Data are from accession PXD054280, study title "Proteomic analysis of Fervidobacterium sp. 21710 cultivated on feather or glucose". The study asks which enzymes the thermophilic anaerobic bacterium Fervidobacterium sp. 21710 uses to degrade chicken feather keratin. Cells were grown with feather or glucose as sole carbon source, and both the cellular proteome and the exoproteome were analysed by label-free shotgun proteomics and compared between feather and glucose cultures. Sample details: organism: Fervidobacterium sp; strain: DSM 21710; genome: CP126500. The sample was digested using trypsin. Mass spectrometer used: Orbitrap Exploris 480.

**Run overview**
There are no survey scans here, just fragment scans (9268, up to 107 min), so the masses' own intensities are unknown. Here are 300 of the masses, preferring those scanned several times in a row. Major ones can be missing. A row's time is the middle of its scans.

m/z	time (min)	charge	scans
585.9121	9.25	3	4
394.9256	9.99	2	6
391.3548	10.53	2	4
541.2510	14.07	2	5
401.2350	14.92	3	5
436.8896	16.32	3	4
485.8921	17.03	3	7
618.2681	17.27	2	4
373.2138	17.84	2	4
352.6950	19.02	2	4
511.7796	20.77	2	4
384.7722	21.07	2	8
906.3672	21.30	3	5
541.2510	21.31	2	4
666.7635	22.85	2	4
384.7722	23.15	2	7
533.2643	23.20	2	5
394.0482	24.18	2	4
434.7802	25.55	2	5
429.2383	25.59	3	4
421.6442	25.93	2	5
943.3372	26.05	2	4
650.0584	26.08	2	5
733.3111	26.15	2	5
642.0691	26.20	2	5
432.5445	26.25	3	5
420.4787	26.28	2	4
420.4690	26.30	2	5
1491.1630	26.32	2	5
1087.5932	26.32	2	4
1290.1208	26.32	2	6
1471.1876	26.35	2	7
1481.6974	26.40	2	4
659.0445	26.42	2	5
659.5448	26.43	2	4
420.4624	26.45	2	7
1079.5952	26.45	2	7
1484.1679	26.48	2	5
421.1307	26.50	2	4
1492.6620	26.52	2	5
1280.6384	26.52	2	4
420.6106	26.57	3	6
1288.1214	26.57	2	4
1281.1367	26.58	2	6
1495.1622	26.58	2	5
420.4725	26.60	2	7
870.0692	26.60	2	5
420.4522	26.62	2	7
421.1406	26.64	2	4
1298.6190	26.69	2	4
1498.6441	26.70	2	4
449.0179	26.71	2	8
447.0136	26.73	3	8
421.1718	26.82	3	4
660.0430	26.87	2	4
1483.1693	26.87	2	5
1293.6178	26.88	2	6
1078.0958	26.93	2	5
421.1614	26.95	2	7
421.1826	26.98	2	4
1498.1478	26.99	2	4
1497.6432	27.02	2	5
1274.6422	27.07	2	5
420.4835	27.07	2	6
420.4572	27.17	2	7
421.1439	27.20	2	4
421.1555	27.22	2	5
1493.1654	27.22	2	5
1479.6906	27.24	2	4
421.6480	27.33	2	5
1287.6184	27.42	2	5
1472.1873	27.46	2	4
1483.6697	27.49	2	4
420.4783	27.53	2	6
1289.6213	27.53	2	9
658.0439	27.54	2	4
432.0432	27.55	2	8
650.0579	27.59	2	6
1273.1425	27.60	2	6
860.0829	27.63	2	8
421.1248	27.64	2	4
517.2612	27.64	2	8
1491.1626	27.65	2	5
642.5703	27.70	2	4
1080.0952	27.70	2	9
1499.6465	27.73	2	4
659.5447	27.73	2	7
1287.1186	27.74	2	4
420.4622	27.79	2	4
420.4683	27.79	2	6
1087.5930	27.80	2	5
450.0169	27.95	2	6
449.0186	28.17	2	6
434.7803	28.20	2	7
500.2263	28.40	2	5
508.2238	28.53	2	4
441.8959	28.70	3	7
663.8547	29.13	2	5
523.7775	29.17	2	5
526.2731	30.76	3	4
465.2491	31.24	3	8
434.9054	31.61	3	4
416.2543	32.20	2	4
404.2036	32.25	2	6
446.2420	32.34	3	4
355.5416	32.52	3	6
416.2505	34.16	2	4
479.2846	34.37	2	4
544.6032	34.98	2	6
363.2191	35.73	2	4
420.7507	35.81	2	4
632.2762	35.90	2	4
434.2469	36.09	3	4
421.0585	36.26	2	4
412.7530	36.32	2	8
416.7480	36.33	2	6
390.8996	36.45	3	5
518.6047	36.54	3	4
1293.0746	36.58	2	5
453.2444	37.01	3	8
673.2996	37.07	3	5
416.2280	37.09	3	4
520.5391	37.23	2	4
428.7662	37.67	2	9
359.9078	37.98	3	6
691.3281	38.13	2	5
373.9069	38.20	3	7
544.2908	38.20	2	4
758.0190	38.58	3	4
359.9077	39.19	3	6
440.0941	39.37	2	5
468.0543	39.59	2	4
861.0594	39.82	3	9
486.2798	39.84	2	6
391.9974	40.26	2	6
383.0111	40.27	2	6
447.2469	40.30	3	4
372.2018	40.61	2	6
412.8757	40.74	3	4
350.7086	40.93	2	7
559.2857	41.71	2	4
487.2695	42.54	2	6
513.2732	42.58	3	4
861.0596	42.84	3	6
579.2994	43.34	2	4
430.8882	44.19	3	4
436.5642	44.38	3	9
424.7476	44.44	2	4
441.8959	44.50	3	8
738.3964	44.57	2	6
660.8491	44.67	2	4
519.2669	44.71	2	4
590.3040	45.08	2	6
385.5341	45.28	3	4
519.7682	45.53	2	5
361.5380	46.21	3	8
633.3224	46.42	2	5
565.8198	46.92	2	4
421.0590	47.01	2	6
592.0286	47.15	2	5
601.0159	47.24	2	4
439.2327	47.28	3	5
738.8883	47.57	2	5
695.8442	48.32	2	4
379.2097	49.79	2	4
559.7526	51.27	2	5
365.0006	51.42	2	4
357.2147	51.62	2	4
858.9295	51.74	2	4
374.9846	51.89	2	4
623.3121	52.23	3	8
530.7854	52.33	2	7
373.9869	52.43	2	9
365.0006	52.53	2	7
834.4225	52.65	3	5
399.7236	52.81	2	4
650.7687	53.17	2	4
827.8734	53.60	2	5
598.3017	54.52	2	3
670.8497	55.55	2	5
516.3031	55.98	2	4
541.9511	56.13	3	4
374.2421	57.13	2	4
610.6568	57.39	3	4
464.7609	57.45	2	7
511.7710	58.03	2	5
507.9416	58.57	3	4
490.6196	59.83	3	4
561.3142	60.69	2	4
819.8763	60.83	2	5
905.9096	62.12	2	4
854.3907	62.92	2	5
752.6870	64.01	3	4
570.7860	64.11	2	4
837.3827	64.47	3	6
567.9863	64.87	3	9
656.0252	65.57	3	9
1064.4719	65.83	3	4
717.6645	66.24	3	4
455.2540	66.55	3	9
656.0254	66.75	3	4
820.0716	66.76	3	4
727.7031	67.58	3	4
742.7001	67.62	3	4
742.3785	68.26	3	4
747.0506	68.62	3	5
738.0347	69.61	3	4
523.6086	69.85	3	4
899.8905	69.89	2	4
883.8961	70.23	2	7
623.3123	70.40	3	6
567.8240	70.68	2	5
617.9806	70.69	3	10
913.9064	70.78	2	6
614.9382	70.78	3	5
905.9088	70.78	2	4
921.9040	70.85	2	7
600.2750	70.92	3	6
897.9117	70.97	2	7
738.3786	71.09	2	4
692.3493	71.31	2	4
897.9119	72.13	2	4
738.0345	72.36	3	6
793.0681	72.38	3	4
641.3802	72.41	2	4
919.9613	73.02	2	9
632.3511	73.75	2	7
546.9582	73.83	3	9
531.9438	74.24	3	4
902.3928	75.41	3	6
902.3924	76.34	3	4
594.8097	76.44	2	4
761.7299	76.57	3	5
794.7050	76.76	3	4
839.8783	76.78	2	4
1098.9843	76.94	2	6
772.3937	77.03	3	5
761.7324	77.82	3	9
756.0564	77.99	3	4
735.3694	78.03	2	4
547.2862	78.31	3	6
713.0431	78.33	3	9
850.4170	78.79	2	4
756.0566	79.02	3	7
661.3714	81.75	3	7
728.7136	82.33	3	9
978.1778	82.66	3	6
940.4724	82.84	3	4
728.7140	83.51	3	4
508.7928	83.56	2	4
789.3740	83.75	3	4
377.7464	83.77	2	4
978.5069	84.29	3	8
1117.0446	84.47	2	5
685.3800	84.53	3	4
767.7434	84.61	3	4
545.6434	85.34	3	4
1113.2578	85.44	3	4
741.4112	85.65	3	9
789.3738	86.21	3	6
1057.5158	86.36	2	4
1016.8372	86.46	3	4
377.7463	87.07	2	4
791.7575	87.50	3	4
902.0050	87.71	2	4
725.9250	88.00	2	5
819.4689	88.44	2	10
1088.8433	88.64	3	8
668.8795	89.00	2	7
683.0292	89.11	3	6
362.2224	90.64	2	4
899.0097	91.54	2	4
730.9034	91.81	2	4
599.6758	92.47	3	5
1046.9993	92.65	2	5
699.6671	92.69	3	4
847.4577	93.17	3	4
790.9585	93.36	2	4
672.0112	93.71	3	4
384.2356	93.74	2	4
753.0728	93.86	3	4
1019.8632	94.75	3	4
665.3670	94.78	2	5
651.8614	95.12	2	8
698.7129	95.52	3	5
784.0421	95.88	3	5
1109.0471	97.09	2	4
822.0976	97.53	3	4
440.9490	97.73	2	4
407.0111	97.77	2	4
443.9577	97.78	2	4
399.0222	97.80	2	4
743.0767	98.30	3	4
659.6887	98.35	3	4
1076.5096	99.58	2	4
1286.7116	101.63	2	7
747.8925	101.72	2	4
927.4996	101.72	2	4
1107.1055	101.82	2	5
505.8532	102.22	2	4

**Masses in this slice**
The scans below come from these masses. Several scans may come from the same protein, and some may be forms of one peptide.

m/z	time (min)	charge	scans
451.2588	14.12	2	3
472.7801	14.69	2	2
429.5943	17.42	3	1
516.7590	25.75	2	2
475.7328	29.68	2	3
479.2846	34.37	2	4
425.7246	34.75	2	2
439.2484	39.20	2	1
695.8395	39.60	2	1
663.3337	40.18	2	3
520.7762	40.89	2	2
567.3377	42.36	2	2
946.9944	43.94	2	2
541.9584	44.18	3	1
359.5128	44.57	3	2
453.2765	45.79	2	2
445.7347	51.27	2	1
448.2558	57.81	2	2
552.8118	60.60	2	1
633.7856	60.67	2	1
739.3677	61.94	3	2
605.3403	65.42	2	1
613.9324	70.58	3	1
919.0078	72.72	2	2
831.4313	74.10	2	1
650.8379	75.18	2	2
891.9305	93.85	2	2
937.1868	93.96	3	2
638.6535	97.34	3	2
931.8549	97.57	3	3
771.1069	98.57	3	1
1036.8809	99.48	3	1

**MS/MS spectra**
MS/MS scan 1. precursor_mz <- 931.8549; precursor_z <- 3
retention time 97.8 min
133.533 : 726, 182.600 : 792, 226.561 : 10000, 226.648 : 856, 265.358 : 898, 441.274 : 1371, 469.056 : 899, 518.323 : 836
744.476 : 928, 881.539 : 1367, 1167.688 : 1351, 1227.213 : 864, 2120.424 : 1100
Annotated peaks: 441.27 y7++ | 881.54 y7+ | 1167.69 b10+ | 744.48 y6+
Proposed peptide: LQTMITRPLIPAFDDTVHILPVFR
Est. probability: 0.60

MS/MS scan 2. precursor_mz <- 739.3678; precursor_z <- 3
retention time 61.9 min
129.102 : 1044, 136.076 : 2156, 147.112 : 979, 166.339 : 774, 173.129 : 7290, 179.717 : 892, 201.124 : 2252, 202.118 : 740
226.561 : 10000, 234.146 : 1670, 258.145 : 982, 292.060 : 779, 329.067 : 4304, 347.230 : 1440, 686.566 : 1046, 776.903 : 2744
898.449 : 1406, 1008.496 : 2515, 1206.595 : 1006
Annotated peaks: 173.13 a2+ | 776.90 y13++ | 1008.50 y17++ | 201.12 b2+ | 136.08 imm(Y) | 234.15 y2+ | 347.23 y3+ | 898.45 y15++ | 129.10 y1-H2O+ | 258.15 b3+ | 147.11 y1+
Proposed peptide: SLGYNEPPRTYGEIYELSK
Est. probability: 0.90

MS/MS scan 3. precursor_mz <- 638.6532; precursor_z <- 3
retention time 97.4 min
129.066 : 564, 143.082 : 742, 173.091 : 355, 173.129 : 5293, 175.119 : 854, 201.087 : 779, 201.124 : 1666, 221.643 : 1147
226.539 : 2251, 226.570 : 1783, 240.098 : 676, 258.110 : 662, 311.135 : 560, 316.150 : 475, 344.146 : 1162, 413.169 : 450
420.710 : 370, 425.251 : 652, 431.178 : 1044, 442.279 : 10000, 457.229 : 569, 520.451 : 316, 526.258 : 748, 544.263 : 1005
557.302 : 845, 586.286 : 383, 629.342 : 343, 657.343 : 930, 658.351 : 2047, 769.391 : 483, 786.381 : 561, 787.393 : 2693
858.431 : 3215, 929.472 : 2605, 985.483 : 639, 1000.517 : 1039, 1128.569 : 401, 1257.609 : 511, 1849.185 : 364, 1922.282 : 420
Annotated peaks: 442.28 y4+ | 173.13 a2+ | 858.43 y8+ | 787.39 y7+ | 929.47 y9+ | 658.35 y6+ | 201.12 b2+ | 344.15 internal LDD | 221.64 y4++ | 431.18 b4+ | 1000.52 y10+ | 544.26 b5+ | 657.34 b6+ | 175.12 y1+ | 557.30 y5+ | 201.09 internal AE | 526.26 b5-H2O+ | 143.08 internal AA | 240.10 internal EQ-H2O | 258.11 internal EQ | 425.25 y4-NH3+ | 985.48 b9+ | 457.23 internal LDDL | 786.38 b7+ | 1257.61 y12+ | 769.39 y7-H2O+ | 316.15 b3+ | 413.17 b4-H2O+ | 1128.57 y11+ | 420.71 y8-H2O++ | 173.09 internal AE-CO
Proposed peptide: SLDDLIEQAAAETDPAVR
Est. probability: 0.99

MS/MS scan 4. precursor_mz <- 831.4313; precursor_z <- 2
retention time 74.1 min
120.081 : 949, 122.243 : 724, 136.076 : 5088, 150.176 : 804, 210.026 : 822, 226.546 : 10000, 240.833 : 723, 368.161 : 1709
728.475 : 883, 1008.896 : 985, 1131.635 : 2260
Annotated peaks: 136.08 imm(Y) | 1131.64 y11+ | 368.16 b3+ | 120.08 imm(F) | 728.48 y7+
Proposed peptide: FGYYSNTTGLQAVLK
Est. probability: 0.60

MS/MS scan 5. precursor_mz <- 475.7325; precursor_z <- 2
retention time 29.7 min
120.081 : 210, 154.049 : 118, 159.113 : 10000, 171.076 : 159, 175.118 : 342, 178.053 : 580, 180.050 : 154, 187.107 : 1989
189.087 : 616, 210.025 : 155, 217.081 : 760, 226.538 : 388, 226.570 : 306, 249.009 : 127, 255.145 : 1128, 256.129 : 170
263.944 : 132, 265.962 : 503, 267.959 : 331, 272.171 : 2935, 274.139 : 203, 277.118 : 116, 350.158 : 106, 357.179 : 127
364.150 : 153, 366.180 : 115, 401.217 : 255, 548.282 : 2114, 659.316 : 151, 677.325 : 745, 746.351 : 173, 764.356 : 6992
Annotated peaks: 159.11 a2+ | 764.36 y6+ | 272.17 y2+ | 548.28 y4+ | 187.11 b2+ | 255.15 y2-NH3+ | 217.08 internal SE | 677.33 y5+ | 189.09 internal SE-CO | 175.12 y1+ | 401.22 y3+ | 120.08 imm(F) | 274.14 b3+ | 746.35 y6-H2O+ | 256.13 b3-H2O+ | 364.15 internal SEF | 659.32 y5-H2O+ | 277.12 internal EF
Proposed peptide: SVSEFEPR
Est. probability: 0.99

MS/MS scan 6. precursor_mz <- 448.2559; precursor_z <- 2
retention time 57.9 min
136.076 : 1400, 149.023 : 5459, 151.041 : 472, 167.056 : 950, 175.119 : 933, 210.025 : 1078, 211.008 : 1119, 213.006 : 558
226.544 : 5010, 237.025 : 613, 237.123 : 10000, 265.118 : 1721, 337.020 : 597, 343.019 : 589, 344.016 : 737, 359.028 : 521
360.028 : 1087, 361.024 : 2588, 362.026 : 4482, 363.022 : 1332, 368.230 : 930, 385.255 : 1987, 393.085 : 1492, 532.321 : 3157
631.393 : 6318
Annotated peaks: 237.12 a2+ | 631.39 y5+ | 532.32 y4+ | 385.26 y3+ | 265.12 b2+ | 136.08 imm(Y) | 175.12 y1+ | 368.23 y3-NH3+
Proposed peptide: TYVFPIR
Est. probability: 0.95

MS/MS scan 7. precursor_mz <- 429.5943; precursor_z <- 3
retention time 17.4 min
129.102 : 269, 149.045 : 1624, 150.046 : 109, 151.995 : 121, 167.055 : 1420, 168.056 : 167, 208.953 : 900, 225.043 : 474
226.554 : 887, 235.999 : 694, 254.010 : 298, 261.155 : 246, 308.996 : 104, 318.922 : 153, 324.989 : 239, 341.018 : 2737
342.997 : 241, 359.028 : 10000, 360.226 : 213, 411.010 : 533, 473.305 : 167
Annotated peaks: 129.10 y1-H2O+ | 261.16 y3+ | 360.23 y4+ | 473.31 y5+
Proposed peptide: VKKDETIIVGGK
Est. probability: 0.90

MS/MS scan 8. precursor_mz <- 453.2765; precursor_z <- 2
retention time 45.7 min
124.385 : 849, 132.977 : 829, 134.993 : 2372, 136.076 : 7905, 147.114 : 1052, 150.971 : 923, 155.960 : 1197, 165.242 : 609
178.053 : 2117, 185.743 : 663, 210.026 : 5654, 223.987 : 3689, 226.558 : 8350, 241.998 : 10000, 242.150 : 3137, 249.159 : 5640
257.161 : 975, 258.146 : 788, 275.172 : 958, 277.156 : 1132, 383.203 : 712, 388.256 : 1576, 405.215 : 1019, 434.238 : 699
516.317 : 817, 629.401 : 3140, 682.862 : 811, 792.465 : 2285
Annotated peaks: 136.08 imm(Y) | 249.16 a2+ | 629.40 y5+ | 792.47 y6+ | 388.26 y3+ | 277.16 b2+ | 147.11 y1+ | 405.22 internal YLQ | 257.16 y2-H2O+ | 275.17 y2+ | 516.32 y4+ | 258.15 y2-NH3+
Proposed peptide: LYLQIQK
Est. probability: 0.99

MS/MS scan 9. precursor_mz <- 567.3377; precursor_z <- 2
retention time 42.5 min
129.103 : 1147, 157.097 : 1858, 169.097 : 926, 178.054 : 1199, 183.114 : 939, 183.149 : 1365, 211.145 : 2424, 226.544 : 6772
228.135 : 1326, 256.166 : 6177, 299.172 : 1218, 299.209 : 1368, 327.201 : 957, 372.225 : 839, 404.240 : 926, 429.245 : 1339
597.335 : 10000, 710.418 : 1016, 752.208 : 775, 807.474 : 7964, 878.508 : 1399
Annotated peaks: 597.34 y7+ | 807.47 y9+ | 256.17 b3+ | 211.15 internal PL | 157.10 b2+ | 878.51 y10+ | 299.21 a4+ | 183.15 internal PL-CO | 429.25 y5+ | 228.14 internal GVA | 299.17 y7++ | 129.10 a2+ | 710.42 y8+ | 327.20 b4+ | 169.10 internal AP | 404.24 y9++ | 372.23 y4+
Proposed peptide: VGVAPLPAGPAGK
Est. probability: 0.99

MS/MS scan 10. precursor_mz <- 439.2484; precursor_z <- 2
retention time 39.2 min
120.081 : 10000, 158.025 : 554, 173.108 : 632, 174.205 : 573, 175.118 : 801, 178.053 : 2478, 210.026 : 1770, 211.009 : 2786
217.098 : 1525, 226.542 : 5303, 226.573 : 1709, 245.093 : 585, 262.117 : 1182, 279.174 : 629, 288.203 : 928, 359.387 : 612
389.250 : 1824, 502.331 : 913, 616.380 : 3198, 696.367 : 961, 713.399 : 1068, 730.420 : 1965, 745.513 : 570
Annotated peaks: 120.08 imm(F) | 616.38 y5+ | 730.42 y6+ | 389.25 y3+ | 262.12 b2+ | 713.40 y6-NH3+ | 288.20 y2+ | 502.33 y4+ | 175.12 y1+ | 245.09 b2-NH3+
Proposed peptide: FNNLTLR
Est. probability: 0.99

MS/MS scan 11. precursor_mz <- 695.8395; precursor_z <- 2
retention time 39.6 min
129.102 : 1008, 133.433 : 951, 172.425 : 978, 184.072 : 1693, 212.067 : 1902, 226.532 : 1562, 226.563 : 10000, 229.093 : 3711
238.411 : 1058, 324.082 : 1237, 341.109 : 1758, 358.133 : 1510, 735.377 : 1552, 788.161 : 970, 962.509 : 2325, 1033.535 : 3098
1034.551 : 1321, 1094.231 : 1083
Annotated peaks: 229.09 b2+ | 1033.54 y9+ | 962.51 y8+ | 212.07 b2-NH3+ | 341.11 b3-NH3+ | 735.38 y6+ | 358.13 b3+ | 129.10 y1-H2O+
Proposed peptide: NNEANLNFNNVK
Est. probability: 0.90

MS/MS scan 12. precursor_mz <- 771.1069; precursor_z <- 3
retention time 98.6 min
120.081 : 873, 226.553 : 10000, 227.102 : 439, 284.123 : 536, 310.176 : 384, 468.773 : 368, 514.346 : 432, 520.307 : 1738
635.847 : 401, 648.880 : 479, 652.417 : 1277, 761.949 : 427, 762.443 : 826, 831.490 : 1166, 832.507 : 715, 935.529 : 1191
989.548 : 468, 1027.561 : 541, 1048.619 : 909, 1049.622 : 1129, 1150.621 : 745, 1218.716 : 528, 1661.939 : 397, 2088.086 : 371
Annotated peaks: 520.31 y4+ | 652.42 b6+ | 935.53 b9+ | 831.49 y7+ | 1049.62 b10+ M+1 | 1048.62 b10+ | 120.08 imm(F) | 1150.62 y10+ | 284.12 internal PEG | 1218.72 b12+ | 310.18 y2+
Proposed peptide: RIPTALPEGLLGFDPTLPLYK
Est. probability: 0.90

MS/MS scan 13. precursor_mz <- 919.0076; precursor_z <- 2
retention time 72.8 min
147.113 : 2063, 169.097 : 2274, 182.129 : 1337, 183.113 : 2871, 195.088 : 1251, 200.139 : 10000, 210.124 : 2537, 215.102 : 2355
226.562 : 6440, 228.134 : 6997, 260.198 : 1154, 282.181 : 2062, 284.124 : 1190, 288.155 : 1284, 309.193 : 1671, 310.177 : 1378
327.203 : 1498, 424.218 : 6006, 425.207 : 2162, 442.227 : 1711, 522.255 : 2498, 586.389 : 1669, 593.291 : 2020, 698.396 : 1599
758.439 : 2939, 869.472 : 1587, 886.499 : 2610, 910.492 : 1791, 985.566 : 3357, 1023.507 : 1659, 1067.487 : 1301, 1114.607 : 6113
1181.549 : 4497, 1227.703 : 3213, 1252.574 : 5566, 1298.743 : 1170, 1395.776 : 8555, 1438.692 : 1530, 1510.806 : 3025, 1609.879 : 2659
Annotated peaks: 200.14 a2+ | 1395.78 y13+ | 228.13 b2+ | 1114.61 y10+ | 424.22 b4-H2O+ | 985.57 y9+ | 1227.70 y11+ | 1510.81 y14+ | 758.44 y7+ | 1609.88 y15+ | 886.50 y8+ | 210.12 b2-H2O+ | 522.26 b5-NH3+ | 215.10 internal VD | 169.10 internal PA | 425.21 b4-NH3+ | 147.11 y1+ | 282.18 internal PAI | 593.29 b6-NH3+ | 910.49 precursor-NH3++ | 442.23 b4+ | 309.19 b3-H2O+ | 586.39 y5+ | 698.40 y13++ | 869.47 y8-NH3+ | 327.20 b3+ | 310.18 b3-NH3+ | 284.12 internal DPA | 1298.74 y12+ | 260.20 y2+
Proposed peptide: QVVDPAIEVQGDNVIIK
Est. probability: 0.99

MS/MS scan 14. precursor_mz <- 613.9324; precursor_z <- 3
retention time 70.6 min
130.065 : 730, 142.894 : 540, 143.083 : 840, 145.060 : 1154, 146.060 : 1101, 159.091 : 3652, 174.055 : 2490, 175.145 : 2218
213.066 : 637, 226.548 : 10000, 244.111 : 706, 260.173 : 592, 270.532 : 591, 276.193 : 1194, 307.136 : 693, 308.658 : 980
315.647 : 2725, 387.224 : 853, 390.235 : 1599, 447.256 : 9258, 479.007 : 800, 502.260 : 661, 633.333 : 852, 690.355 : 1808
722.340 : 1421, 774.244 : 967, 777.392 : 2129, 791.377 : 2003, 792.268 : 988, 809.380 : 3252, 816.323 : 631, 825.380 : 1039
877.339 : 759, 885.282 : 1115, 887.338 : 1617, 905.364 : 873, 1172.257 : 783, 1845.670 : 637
Annotated peaks: nothing assigned
Proposed peptide: none found

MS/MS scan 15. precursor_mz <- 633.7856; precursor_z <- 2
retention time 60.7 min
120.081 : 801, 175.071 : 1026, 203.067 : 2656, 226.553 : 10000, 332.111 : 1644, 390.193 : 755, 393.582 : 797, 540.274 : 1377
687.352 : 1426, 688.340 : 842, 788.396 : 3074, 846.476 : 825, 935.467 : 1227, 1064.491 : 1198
Annotated peaks: 788.40 y6+ | 203.07 b2+ | 332.11 b3+ | 687.35 y5+ | 540.27 y4+ | 935.47 y7+ | 175.07 a2+ | 120.08 imm(F)
Proposed peptide: SDEFTFTTYR
Est. probability: 0.99

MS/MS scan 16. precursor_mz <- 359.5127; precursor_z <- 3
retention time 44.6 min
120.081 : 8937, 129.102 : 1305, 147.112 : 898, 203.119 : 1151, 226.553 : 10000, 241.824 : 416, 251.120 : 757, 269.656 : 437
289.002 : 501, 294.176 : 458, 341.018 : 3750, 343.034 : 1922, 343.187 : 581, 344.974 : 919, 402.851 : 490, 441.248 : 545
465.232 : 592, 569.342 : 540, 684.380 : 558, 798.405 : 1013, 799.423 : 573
Annotated peaks: 120.08 imm(F) | 129.10 y1-H2O+ | 798.41 y6+ | 147.11 y1+ | 251.12 a2+ | 465.23 y7++ | 684.38 y5+ | 441.25 y3+ | 569.34 y4+ | 294.18 y2+
Proposed peptide: FMNDKFFK
Est. probability: 0.99

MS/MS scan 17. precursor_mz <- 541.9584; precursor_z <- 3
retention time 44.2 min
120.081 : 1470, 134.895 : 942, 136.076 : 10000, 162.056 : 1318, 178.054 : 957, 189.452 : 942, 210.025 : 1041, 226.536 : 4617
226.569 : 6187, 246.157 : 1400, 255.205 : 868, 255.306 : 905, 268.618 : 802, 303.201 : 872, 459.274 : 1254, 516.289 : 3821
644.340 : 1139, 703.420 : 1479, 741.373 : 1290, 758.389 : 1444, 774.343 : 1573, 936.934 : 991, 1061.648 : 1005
Annotated peaks: 136.08 imm(Y) | 516.29 y5+ | 703.42 b7+ | 120.08 imm(F) | 758.39 y7+ | 246.16 y2+ | 741.37 y7-NH3+ | 459.27 y4+ | 644.34 y6+
Proposed peptide: GIKFSVAYNQGNVAR
Est. probability: 0.90

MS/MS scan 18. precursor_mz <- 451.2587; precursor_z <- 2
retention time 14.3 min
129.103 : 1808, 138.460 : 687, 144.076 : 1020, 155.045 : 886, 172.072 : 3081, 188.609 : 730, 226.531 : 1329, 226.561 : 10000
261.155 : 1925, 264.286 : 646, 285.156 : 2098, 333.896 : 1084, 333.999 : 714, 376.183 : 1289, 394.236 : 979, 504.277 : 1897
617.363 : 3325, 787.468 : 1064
Annotated peaks: 617.36 y6+ | 172.07 b2+ | 285.16 b3+ | 261.16 y3+ | 504.28 y5+ | 129.10 y1-H2O+ | 376.18 y4+ | 787.47 y8+ | 144.08 a2+ | 394.24 y8++ | 155.05 b2-NH3+
Proposed peptide: NGLIKDGGK
Est. probability: 0.99

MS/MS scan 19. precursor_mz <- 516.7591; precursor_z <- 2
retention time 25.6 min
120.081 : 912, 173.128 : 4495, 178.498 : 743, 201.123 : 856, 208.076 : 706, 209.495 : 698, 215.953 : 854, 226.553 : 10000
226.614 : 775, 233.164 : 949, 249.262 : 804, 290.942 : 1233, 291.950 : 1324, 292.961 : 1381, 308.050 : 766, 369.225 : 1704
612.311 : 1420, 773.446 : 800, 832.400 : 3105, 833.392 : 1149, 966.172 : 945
Annotated peaks: 173.13 a2+ | 832.40 y7+ | 369.23 y3+ | 612.31 y5+ | 201.12 b2+
Proposed peptide: SLGYNEPPR
Est. probability: 0.90

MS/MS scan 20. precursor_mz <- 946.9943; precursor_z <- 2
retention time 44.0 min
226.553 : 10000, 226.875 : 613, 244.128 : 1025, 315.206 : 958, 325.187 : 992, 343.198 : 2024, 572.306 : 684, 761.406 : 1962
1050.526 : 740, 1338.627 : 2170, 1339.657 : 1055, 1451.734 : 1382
Annotated peaks: 1338.63 y13+ | 343.20 b4+ | 761.41 y7+ | 1451.73 y14+ | 244.13 b3+ | 325.19 b4-H2O+ | 1050.53 y10+
Proposed peptide: VGSVVLSNSSTTPTEVSTK
Est. probability: 0.90

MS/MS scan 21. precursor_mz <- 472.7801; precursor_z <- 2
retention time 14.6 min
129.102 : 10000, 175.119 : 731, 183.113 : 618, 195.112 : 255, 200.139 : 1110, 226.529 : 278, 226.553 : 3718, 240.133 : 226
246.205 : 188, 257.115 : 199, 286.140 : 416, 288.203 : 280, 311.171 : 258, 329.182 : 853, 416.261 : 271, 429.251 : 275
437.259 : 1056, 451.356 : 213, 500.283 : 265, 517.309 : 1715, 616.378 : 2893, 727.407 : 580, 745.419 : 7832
Annotated peaks: 745.42 y6+ | 616.38 y5+ | 517.31 y4+ | 200.14 b2+ | 437.26 y7++ | 329.18 b3+ | 175.12 y1+ | 183.11 b2-NH3+ | 727.41 y6-H2O+ | 288.20 y2+ | 416.26 y3+ | 500.28 y4-NH3+ | 311.17 b3-H2O+
Proposed peptide: AKEVTQLR
Est. probability: 0.99

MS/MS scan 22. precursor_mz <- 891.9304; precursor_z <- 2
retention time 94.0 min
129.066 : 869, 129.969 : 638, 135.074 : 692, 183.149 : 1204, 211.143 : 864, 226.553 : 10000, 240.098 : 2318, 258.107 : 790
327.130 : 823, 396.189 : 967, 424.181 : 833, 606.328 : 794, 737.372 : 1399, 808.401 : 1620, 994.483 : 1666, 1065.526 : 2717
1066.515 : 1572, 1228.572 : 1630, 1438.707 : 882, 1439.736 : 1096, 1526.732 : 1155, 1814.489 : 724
Annotated peaks: 1065.53 y10+ | 240.10 b2-H2O+ | 994.48 y9+ | 1228.57 y11+ | 808.40 y8+ | 737.37 y7+ | 183.15 internal PL-CO | 396.19 y8-NH3++ | 1438.71 y13+ | 211.14 internal PL | 424.18 b4-H2O+ | 327.13 b3-H2O+ | 606.33 y6+ | 258.11 b2+
Proposed peptide: EQSPLYAWAMGTGPFK
Est. probability: 0.99

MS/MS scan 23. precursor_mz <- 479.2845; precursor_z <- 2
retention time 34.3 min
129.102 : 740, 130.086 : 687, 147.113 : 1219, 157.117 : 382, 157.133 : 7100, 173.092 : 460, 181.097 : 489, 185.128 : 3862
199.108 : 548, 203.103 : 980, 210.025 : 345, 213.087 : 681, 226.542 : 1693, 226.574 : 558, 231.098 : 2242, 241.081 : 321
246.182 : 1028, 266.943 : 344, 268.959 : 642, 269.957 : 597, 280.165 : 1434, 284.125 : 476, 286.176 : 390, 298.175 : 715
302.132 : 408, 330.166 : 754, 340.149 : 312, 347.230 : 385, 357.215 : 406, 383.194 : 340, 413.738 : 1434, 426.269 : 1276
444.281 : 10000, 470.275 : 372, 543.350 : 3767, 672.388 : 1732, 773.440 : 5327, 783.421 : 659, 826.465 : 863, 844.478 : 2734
Annotated peaks: 444.28 y4+ | 157.13 a2+ | 773.44 y7+ | 185.13 b2+ | 543.35 y5+ | 844.48 y8+ | 231.10 internal TE | 672.39 y6+ | 280.17 internal VPT-H2O | 413.74 y8-H2O++ | 426.27 y4-H2O+ | 147.11 y1+ | 246.18 y2+ | 203.10 internal TE-CO | 826.47 y8-H2O+ | 330.17 internal TEV | 129.10 y1-H2O+ | 298.18 internal VPT | 130.09 y1-NH3+ | 213.09 internal TE-H2O | 199.11 internal PT | 181.10 internal PT-H2O | 284.13 internal ATE-H2O | 173.09 internal AT | 302.13 internal ATE | 286.18 b3+ | 347.23 y3+ | 470.28 precursor-H2O++
Proposed peptide: LATEVPTVK
Est. probability: 0.99

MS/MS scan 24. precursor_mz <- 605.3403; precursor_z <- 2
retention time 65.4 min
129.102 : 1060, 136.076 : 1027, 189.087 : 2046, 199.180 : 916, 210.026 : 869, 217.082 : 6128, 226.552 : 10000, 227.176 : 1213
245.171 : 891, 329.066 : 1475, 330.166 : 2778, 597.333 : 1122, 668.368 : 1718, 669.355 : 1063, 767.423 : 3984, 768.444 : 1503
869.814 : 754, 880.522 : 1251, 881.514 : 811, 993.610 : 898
Annotated peaks: 217.08 b2+ | 767.42 y7+ | 330.17 b3+ | 189.09 a2+ | 668.37 y6+ | 880.52 y8+ | 227.18 internal LI | 597.33 y5+ | 129.10 y1-H2O+ | 993.61 y9+
Proposed peptide: SELIVATFTTK
Est. probability: 0.99

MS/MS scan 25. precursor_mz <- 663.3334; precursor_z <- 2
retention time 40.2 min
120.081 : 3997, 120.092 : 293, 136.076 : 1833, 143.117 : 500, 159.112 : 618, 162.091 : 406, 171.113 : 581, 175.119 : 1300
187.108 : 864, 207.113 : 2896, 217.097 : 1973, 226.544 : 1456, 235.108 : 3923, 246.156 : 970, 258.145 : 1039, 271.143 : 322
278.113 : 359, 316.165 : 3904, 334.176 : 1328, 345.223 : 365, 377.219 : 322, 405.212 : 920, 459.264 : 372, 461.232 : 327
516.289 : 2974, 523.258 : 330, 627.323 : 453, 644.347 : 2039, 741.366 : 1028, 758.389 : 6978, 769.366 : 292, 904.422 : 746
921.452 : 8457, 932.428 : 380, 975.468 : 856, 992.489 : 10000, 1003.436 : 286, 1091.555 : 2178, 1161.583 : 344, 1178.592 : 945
Compared with scan 17, this peptide measures about 298.20 Da lighter. Recurring here: scan 17's y2+, y4+, y5+, y6+ and y7+. Shifted by that mass: scan 17's b7+ to 405.21 (b4+ here).
Annotated peaks: 992.49 y9+ | 921.45 y8+ | 758.39 y7+ | 120.08 imm(F) | 235.11 b2+ | 316.17 b3-H2O+ | 516.29 y5+ | 207.11 a2+ | 1091.56 y10+ | 644.35 y6+ | 217.10 b2-H2O+ | 136.08 imm(Y) | 334.18 b3+ | 175.12 y1+ | 258.15 internal SVA | 741.37 y7-NH3+ | 246.16 y2+ | 1178.59 y11+ | 405.21 b4+ | 187.11 internal SV | 975.47 y9-NH3+ | 904.42 y8-NH3+ | 159.11 internal SV-CO | 171.11 internal VA | 143.12 internal VA-CO | 627.32 y6-NH3+ | 459.26 y4+ | 345.22 y3+ | 278.11 internal YN | 461.23 y8++ | 377.22 a4+
Proposed peptide: FSVAYNQGNVAR
Est. probability: 0.99

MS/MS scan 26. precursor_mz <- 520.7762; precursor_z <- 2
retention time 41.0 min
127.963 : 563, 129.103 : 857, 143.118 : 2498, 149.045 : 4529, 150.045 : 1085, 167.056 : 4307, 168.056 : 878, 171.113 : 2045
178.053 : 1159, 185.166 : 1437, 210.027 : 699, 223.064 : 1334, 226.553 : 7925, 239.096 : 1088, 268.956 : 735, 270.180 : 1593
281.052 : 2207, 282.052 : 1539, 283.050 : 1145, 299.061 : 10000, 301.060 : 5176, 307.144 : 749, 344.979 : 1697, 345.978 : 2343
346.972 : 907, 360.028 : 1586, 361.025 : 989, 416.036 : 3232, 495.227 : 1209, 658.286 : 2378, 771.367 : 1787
Annotated peaks: 143.12 a2+ | 658.29 y5+ | 171.11 b2+ | 771.37 y6+ | 270.18 b3+ | 495.23 y4+ | 129.10 y1-H2O+ | 307.14 y2+
Proposed peptide: GLVIYSTC(+57.02)K
Est. probability: 0.99

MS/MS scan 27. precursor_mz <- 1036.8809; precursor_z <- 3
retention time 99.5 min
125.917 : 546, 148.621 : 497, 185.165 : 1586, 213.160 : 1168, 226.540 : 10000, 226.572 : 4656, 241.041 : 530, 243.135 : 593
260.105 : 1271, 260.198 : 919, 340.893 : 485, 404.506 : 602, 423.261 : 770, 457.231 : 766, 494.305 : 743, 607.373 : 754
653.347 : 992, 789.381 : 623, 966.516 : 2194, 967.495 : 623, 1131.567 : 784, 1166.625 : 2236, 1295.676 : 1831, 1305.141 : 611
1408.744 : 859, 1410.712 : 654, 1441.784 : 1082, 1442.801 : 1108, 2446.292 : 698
Annotated peaks: 1166.63 y10+ | 966.52 y8+ | 1295.68 y11+ | 185.17 a2+ | 213.16 b2+ | 1441.78 b13+ | 653.35 b6-H2O+ | 260.20 y2+ | 423.26 y3+ | 457.23 b4+
Proposed peptide: VLDELTLTKADLEMQIESLTEELAYLK
Est. probability: 0.90

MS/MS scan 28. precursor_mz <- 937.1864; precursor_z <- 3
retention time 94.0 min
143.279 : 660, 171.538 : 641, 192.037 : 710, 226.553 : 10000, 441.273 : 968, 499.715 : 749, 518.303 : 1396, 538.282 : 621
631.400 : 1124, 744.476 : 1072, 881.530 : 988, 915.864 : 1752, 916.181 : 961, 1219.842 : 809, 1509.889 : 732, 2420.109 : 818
Annotated peaks: 518.30 y4+ | 631.40 y5+ | 744.48 y6+ | 881.53 y7+ | 441.27 y7++
Proposed peptide: LQTM(+15.99)ITRPLIPAFDDTVHILPVFR
Est. probability: 0.60

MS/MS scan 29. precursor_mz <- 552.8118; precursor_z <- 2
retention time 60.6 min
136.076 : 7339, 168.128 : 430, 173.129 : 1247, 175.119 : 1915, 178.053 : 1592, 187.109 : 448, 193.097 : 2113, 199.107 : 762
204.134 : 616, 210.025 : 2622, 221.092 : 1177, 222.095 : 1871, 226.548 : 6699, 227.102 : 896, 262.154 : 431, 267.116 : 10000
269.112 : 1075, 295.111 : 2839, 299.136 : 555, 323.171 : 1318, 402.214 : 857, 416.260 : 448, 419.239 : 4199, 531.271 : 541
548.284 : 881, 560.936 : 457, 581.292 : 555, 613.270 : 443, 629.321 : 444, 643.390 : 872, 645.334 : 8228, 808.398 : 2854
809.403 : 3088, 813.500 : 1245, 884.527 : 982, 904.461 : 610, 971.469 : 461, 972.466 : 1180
Annotated peaks: 136.08 imm(Y) | 193.10 a2+ | 175.12 y1+ | 813.50 y8+ | 221.09 b2+ | 884.53 y9+ | 643.39 y6+ | 416.26 y4+
Proposed peptide: GYAGLNIGIAR
Est. probability: 0.99
Looks chimeric with: MYYPEPFR (2+), giving 295.11 b2+ | 419.24 y3+ | 548.28 y4+ | 645.33 y5+ | 808.40 y6+

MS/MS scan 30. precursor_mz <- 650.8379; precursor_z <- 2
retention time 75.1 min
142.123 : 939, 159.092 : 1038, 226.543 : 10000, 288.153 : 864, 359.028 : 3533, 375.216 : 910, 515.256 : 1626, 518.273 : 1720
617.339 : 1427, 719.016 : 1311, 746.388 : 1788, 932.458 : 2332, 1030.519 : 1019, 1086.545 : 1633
Annotated peaks: 932.46 y7+ | 746.39 y6+ | 518.27 y4+ | 1086.55 y9+ | 515.26 y8++ | 617.34 y5+ | 159.09 imm(W)
Proposed peptide: ITGPWEVNWAK
Est. probability: 0.99

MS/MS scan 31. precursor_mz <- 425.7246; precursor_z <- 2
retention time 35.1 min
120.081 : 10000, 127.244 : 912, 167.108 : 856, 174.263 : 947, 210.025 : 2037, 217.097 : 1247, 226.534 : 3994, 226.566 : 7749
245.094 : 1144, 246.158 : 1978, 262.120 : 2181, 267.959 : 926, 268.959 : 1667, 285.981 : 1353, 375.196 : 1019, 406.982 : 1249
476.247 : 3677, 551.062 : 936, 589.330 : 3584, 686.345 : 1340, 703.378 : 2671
Annotated peaks: 120.08 imm(F) | 476.25 b4+ | 589.33 y5+ | 703.38 y6+ | 262.12 b2+ | 246.16 y2+ | 686.35 y6-NH3+ | 245.09 b2-NH3+ | 375.20 b3+
Proposed peptide: FNLTEAR
Est. probability: 0.99

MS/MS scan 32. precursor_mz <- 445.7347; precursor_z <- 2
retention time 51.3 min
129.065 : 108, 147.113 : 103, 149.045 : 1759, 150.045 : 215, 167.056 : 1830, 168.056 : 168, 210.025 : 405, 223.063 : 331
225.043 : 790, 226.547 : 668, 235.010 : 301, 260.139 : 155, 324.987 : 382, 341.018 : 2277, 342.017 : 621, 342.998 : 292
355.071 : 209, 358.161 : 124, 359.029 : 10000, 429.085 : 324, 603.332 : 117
Annotated peaks: 260.14 a2+ | 603.33 y5+ | 147.11 y1+
Proposed peptide: TWDELVK
Est. probability: 0.90

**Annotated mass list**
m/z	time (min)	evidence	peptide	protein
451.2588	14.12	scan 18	NGLIKDGGK	Peptide ABC transporter substrate-binding protein (A0A172T294)
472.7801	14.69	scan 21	AKEVTQLR	-
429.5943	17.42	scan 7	VKKDETIIVGGK	groEL
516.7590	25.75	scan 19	SLGYNEPPR	Sugar ABC transporter substrate-binding protein (A0A172T3P0)
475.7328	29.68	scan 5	SVSEFEPR	Peptide ABC transporter substrate-binding protein (A0A172T294)
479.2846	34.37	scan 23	LATEVPTVK	Peptide ABC transporter substrate-binding protein (A0A172T294)
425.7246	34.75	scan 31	FNLTEAR	a variant or close relative of Peptide ABC transporter substrate-binding protein (A0A172T294)
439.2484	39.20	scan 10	FNNLTLR	Fibronectin (A0A172T1Y9)
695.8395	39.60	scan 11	NNEANLNFNNVK	Fibronectin (A0A172T1Y9)
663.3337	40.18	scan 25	FSVAYNQGNVAR	Peptide ABC transporter substrate-binding protein (A0A172T294)
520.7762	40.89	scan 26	GLVIYSTC(+57.02)K	Sugar ABC transporter substrate-binding protein (A0A172T3P0)
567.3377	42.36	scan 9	VGVAPLPAGPAGK	a variant or close relative of ABC transporter substrate-binding protein (A0A172T2P8)
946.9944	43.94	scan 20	VGSVVLSNSSTTPTEVSTK	Uncharacterized protein (A0A172T3G0)
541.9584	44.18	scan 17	GIKFSVAYNQGNVAR	Peptide ABC transporter substrate-binding protein (A0A172T294)
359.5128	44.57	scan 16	FMNDKFFK	Sugar ABC transporter substrate-binding protein (A0A172T3P0)
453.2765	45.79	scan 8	LYLQIQK	Peptide ABC transporter substrate-binding protein (A0A172T294)
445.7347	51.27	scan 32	TWDELVK	a variant or close relative of ABC transporter substrate-binding protein (A0A172T2P8)
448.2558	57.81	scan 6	TYVFPIR	Peptide ABC transporter substrate-binding protein (A0A172T294)
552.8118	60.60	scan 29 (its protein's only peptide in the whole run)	GYAGLNIGIAR	DUF5723 domain-containing protein (A0A7V4NFU6) (rests on one peptide)
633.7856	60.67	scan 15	SDEFTFTTYR	Fibronectin (A0A172T1Y9)
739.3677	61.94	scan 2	SLGYNEPPRTYGEIYELSK	Sugar ABC transporter substrate-binding protein (A0A172T3P0)
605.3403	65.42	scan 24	SELIVATFTTK	Fibronectin (A0A172T1Y9)
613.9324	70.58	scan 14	not assigned	-
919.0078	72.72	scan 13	QVVDPAIEVQGDNVIIK	Peptide ABC transporter substrate-binding protein (A0A172T294)
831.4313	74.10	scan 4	FGYYSNTTGLQAVLK (uncertain)	Uncharacterized protein (A0A7V4KDZ0), if the peptide is right
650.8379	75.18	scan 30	ITGPWEVNWAK	Sugar ABC transporter substrate-binding protein (A0A172T3P0)
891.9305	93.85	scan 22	EQSPLYAWAMGTGPFK	Peptide ABC transporter substrate-binding protein (A0A172T294)
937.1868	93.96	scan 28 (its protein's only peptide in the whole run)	LQTM(+15.99)ITRPLIPAFDDTVHILPVFR (uncertain)	Uncharacterized protein (A0A7C4RV44), if the peptide is right (rests on one peptide)
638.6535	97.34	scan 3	SLDDLIEQAAAETDPAVR	Peptide ABC transporter substrate-binding protein (A0A172T294)
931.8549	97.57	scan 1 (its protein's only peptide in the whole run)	LQTMITRPLIPAFDDTVHILPVFR (uncertain)	Uncharacterized protein (A0A7C4RV44), if the peptide is right (rests on one peptide)
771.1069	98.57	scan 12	RIPTALPEGLLGFDPTLPLYK	Peptide ABC transporter substrate-binding protein (A0A172T294)
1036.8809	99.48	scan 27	VLDELTLTKADLEMQIESLTEELAYLK	-

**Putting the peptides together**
- Scans 2, 16, 19, 26 and 30: 5 peptides of Sugar ABC transporter substrate-binding protein (JM64_06120, A0A172T3P0, Fervidobacterium pennivorans). These scans cover residues 150-168, 256-266, 301-309 and 353-360 of its 416 residues.
- Scans 3, 5, 6, 8, 12, 13, 17, 18, 22, 23, 25 and 31: 12 peptides of Peptide ABC transporter substrate-binding protein (JM64_03080, A0A172T294, Fervidobacterium pennivorans) or of its close relatives.
- Scans 9 and 32: 2 peptides of ABC transporter substrate-binding protein (JM64_04050, A0A172T2P8, Fervidobacterium pennivorans) or of its close relatives.
- Scans 10, 11, 15 and 24: 4 peptides of Fibronectin (JM64_01780, A0A172T1Y9, Fervidobacterium pennivorans). These scans cover residues 44-55, 214-224, 246-252 and 414-423 of its 732 residues.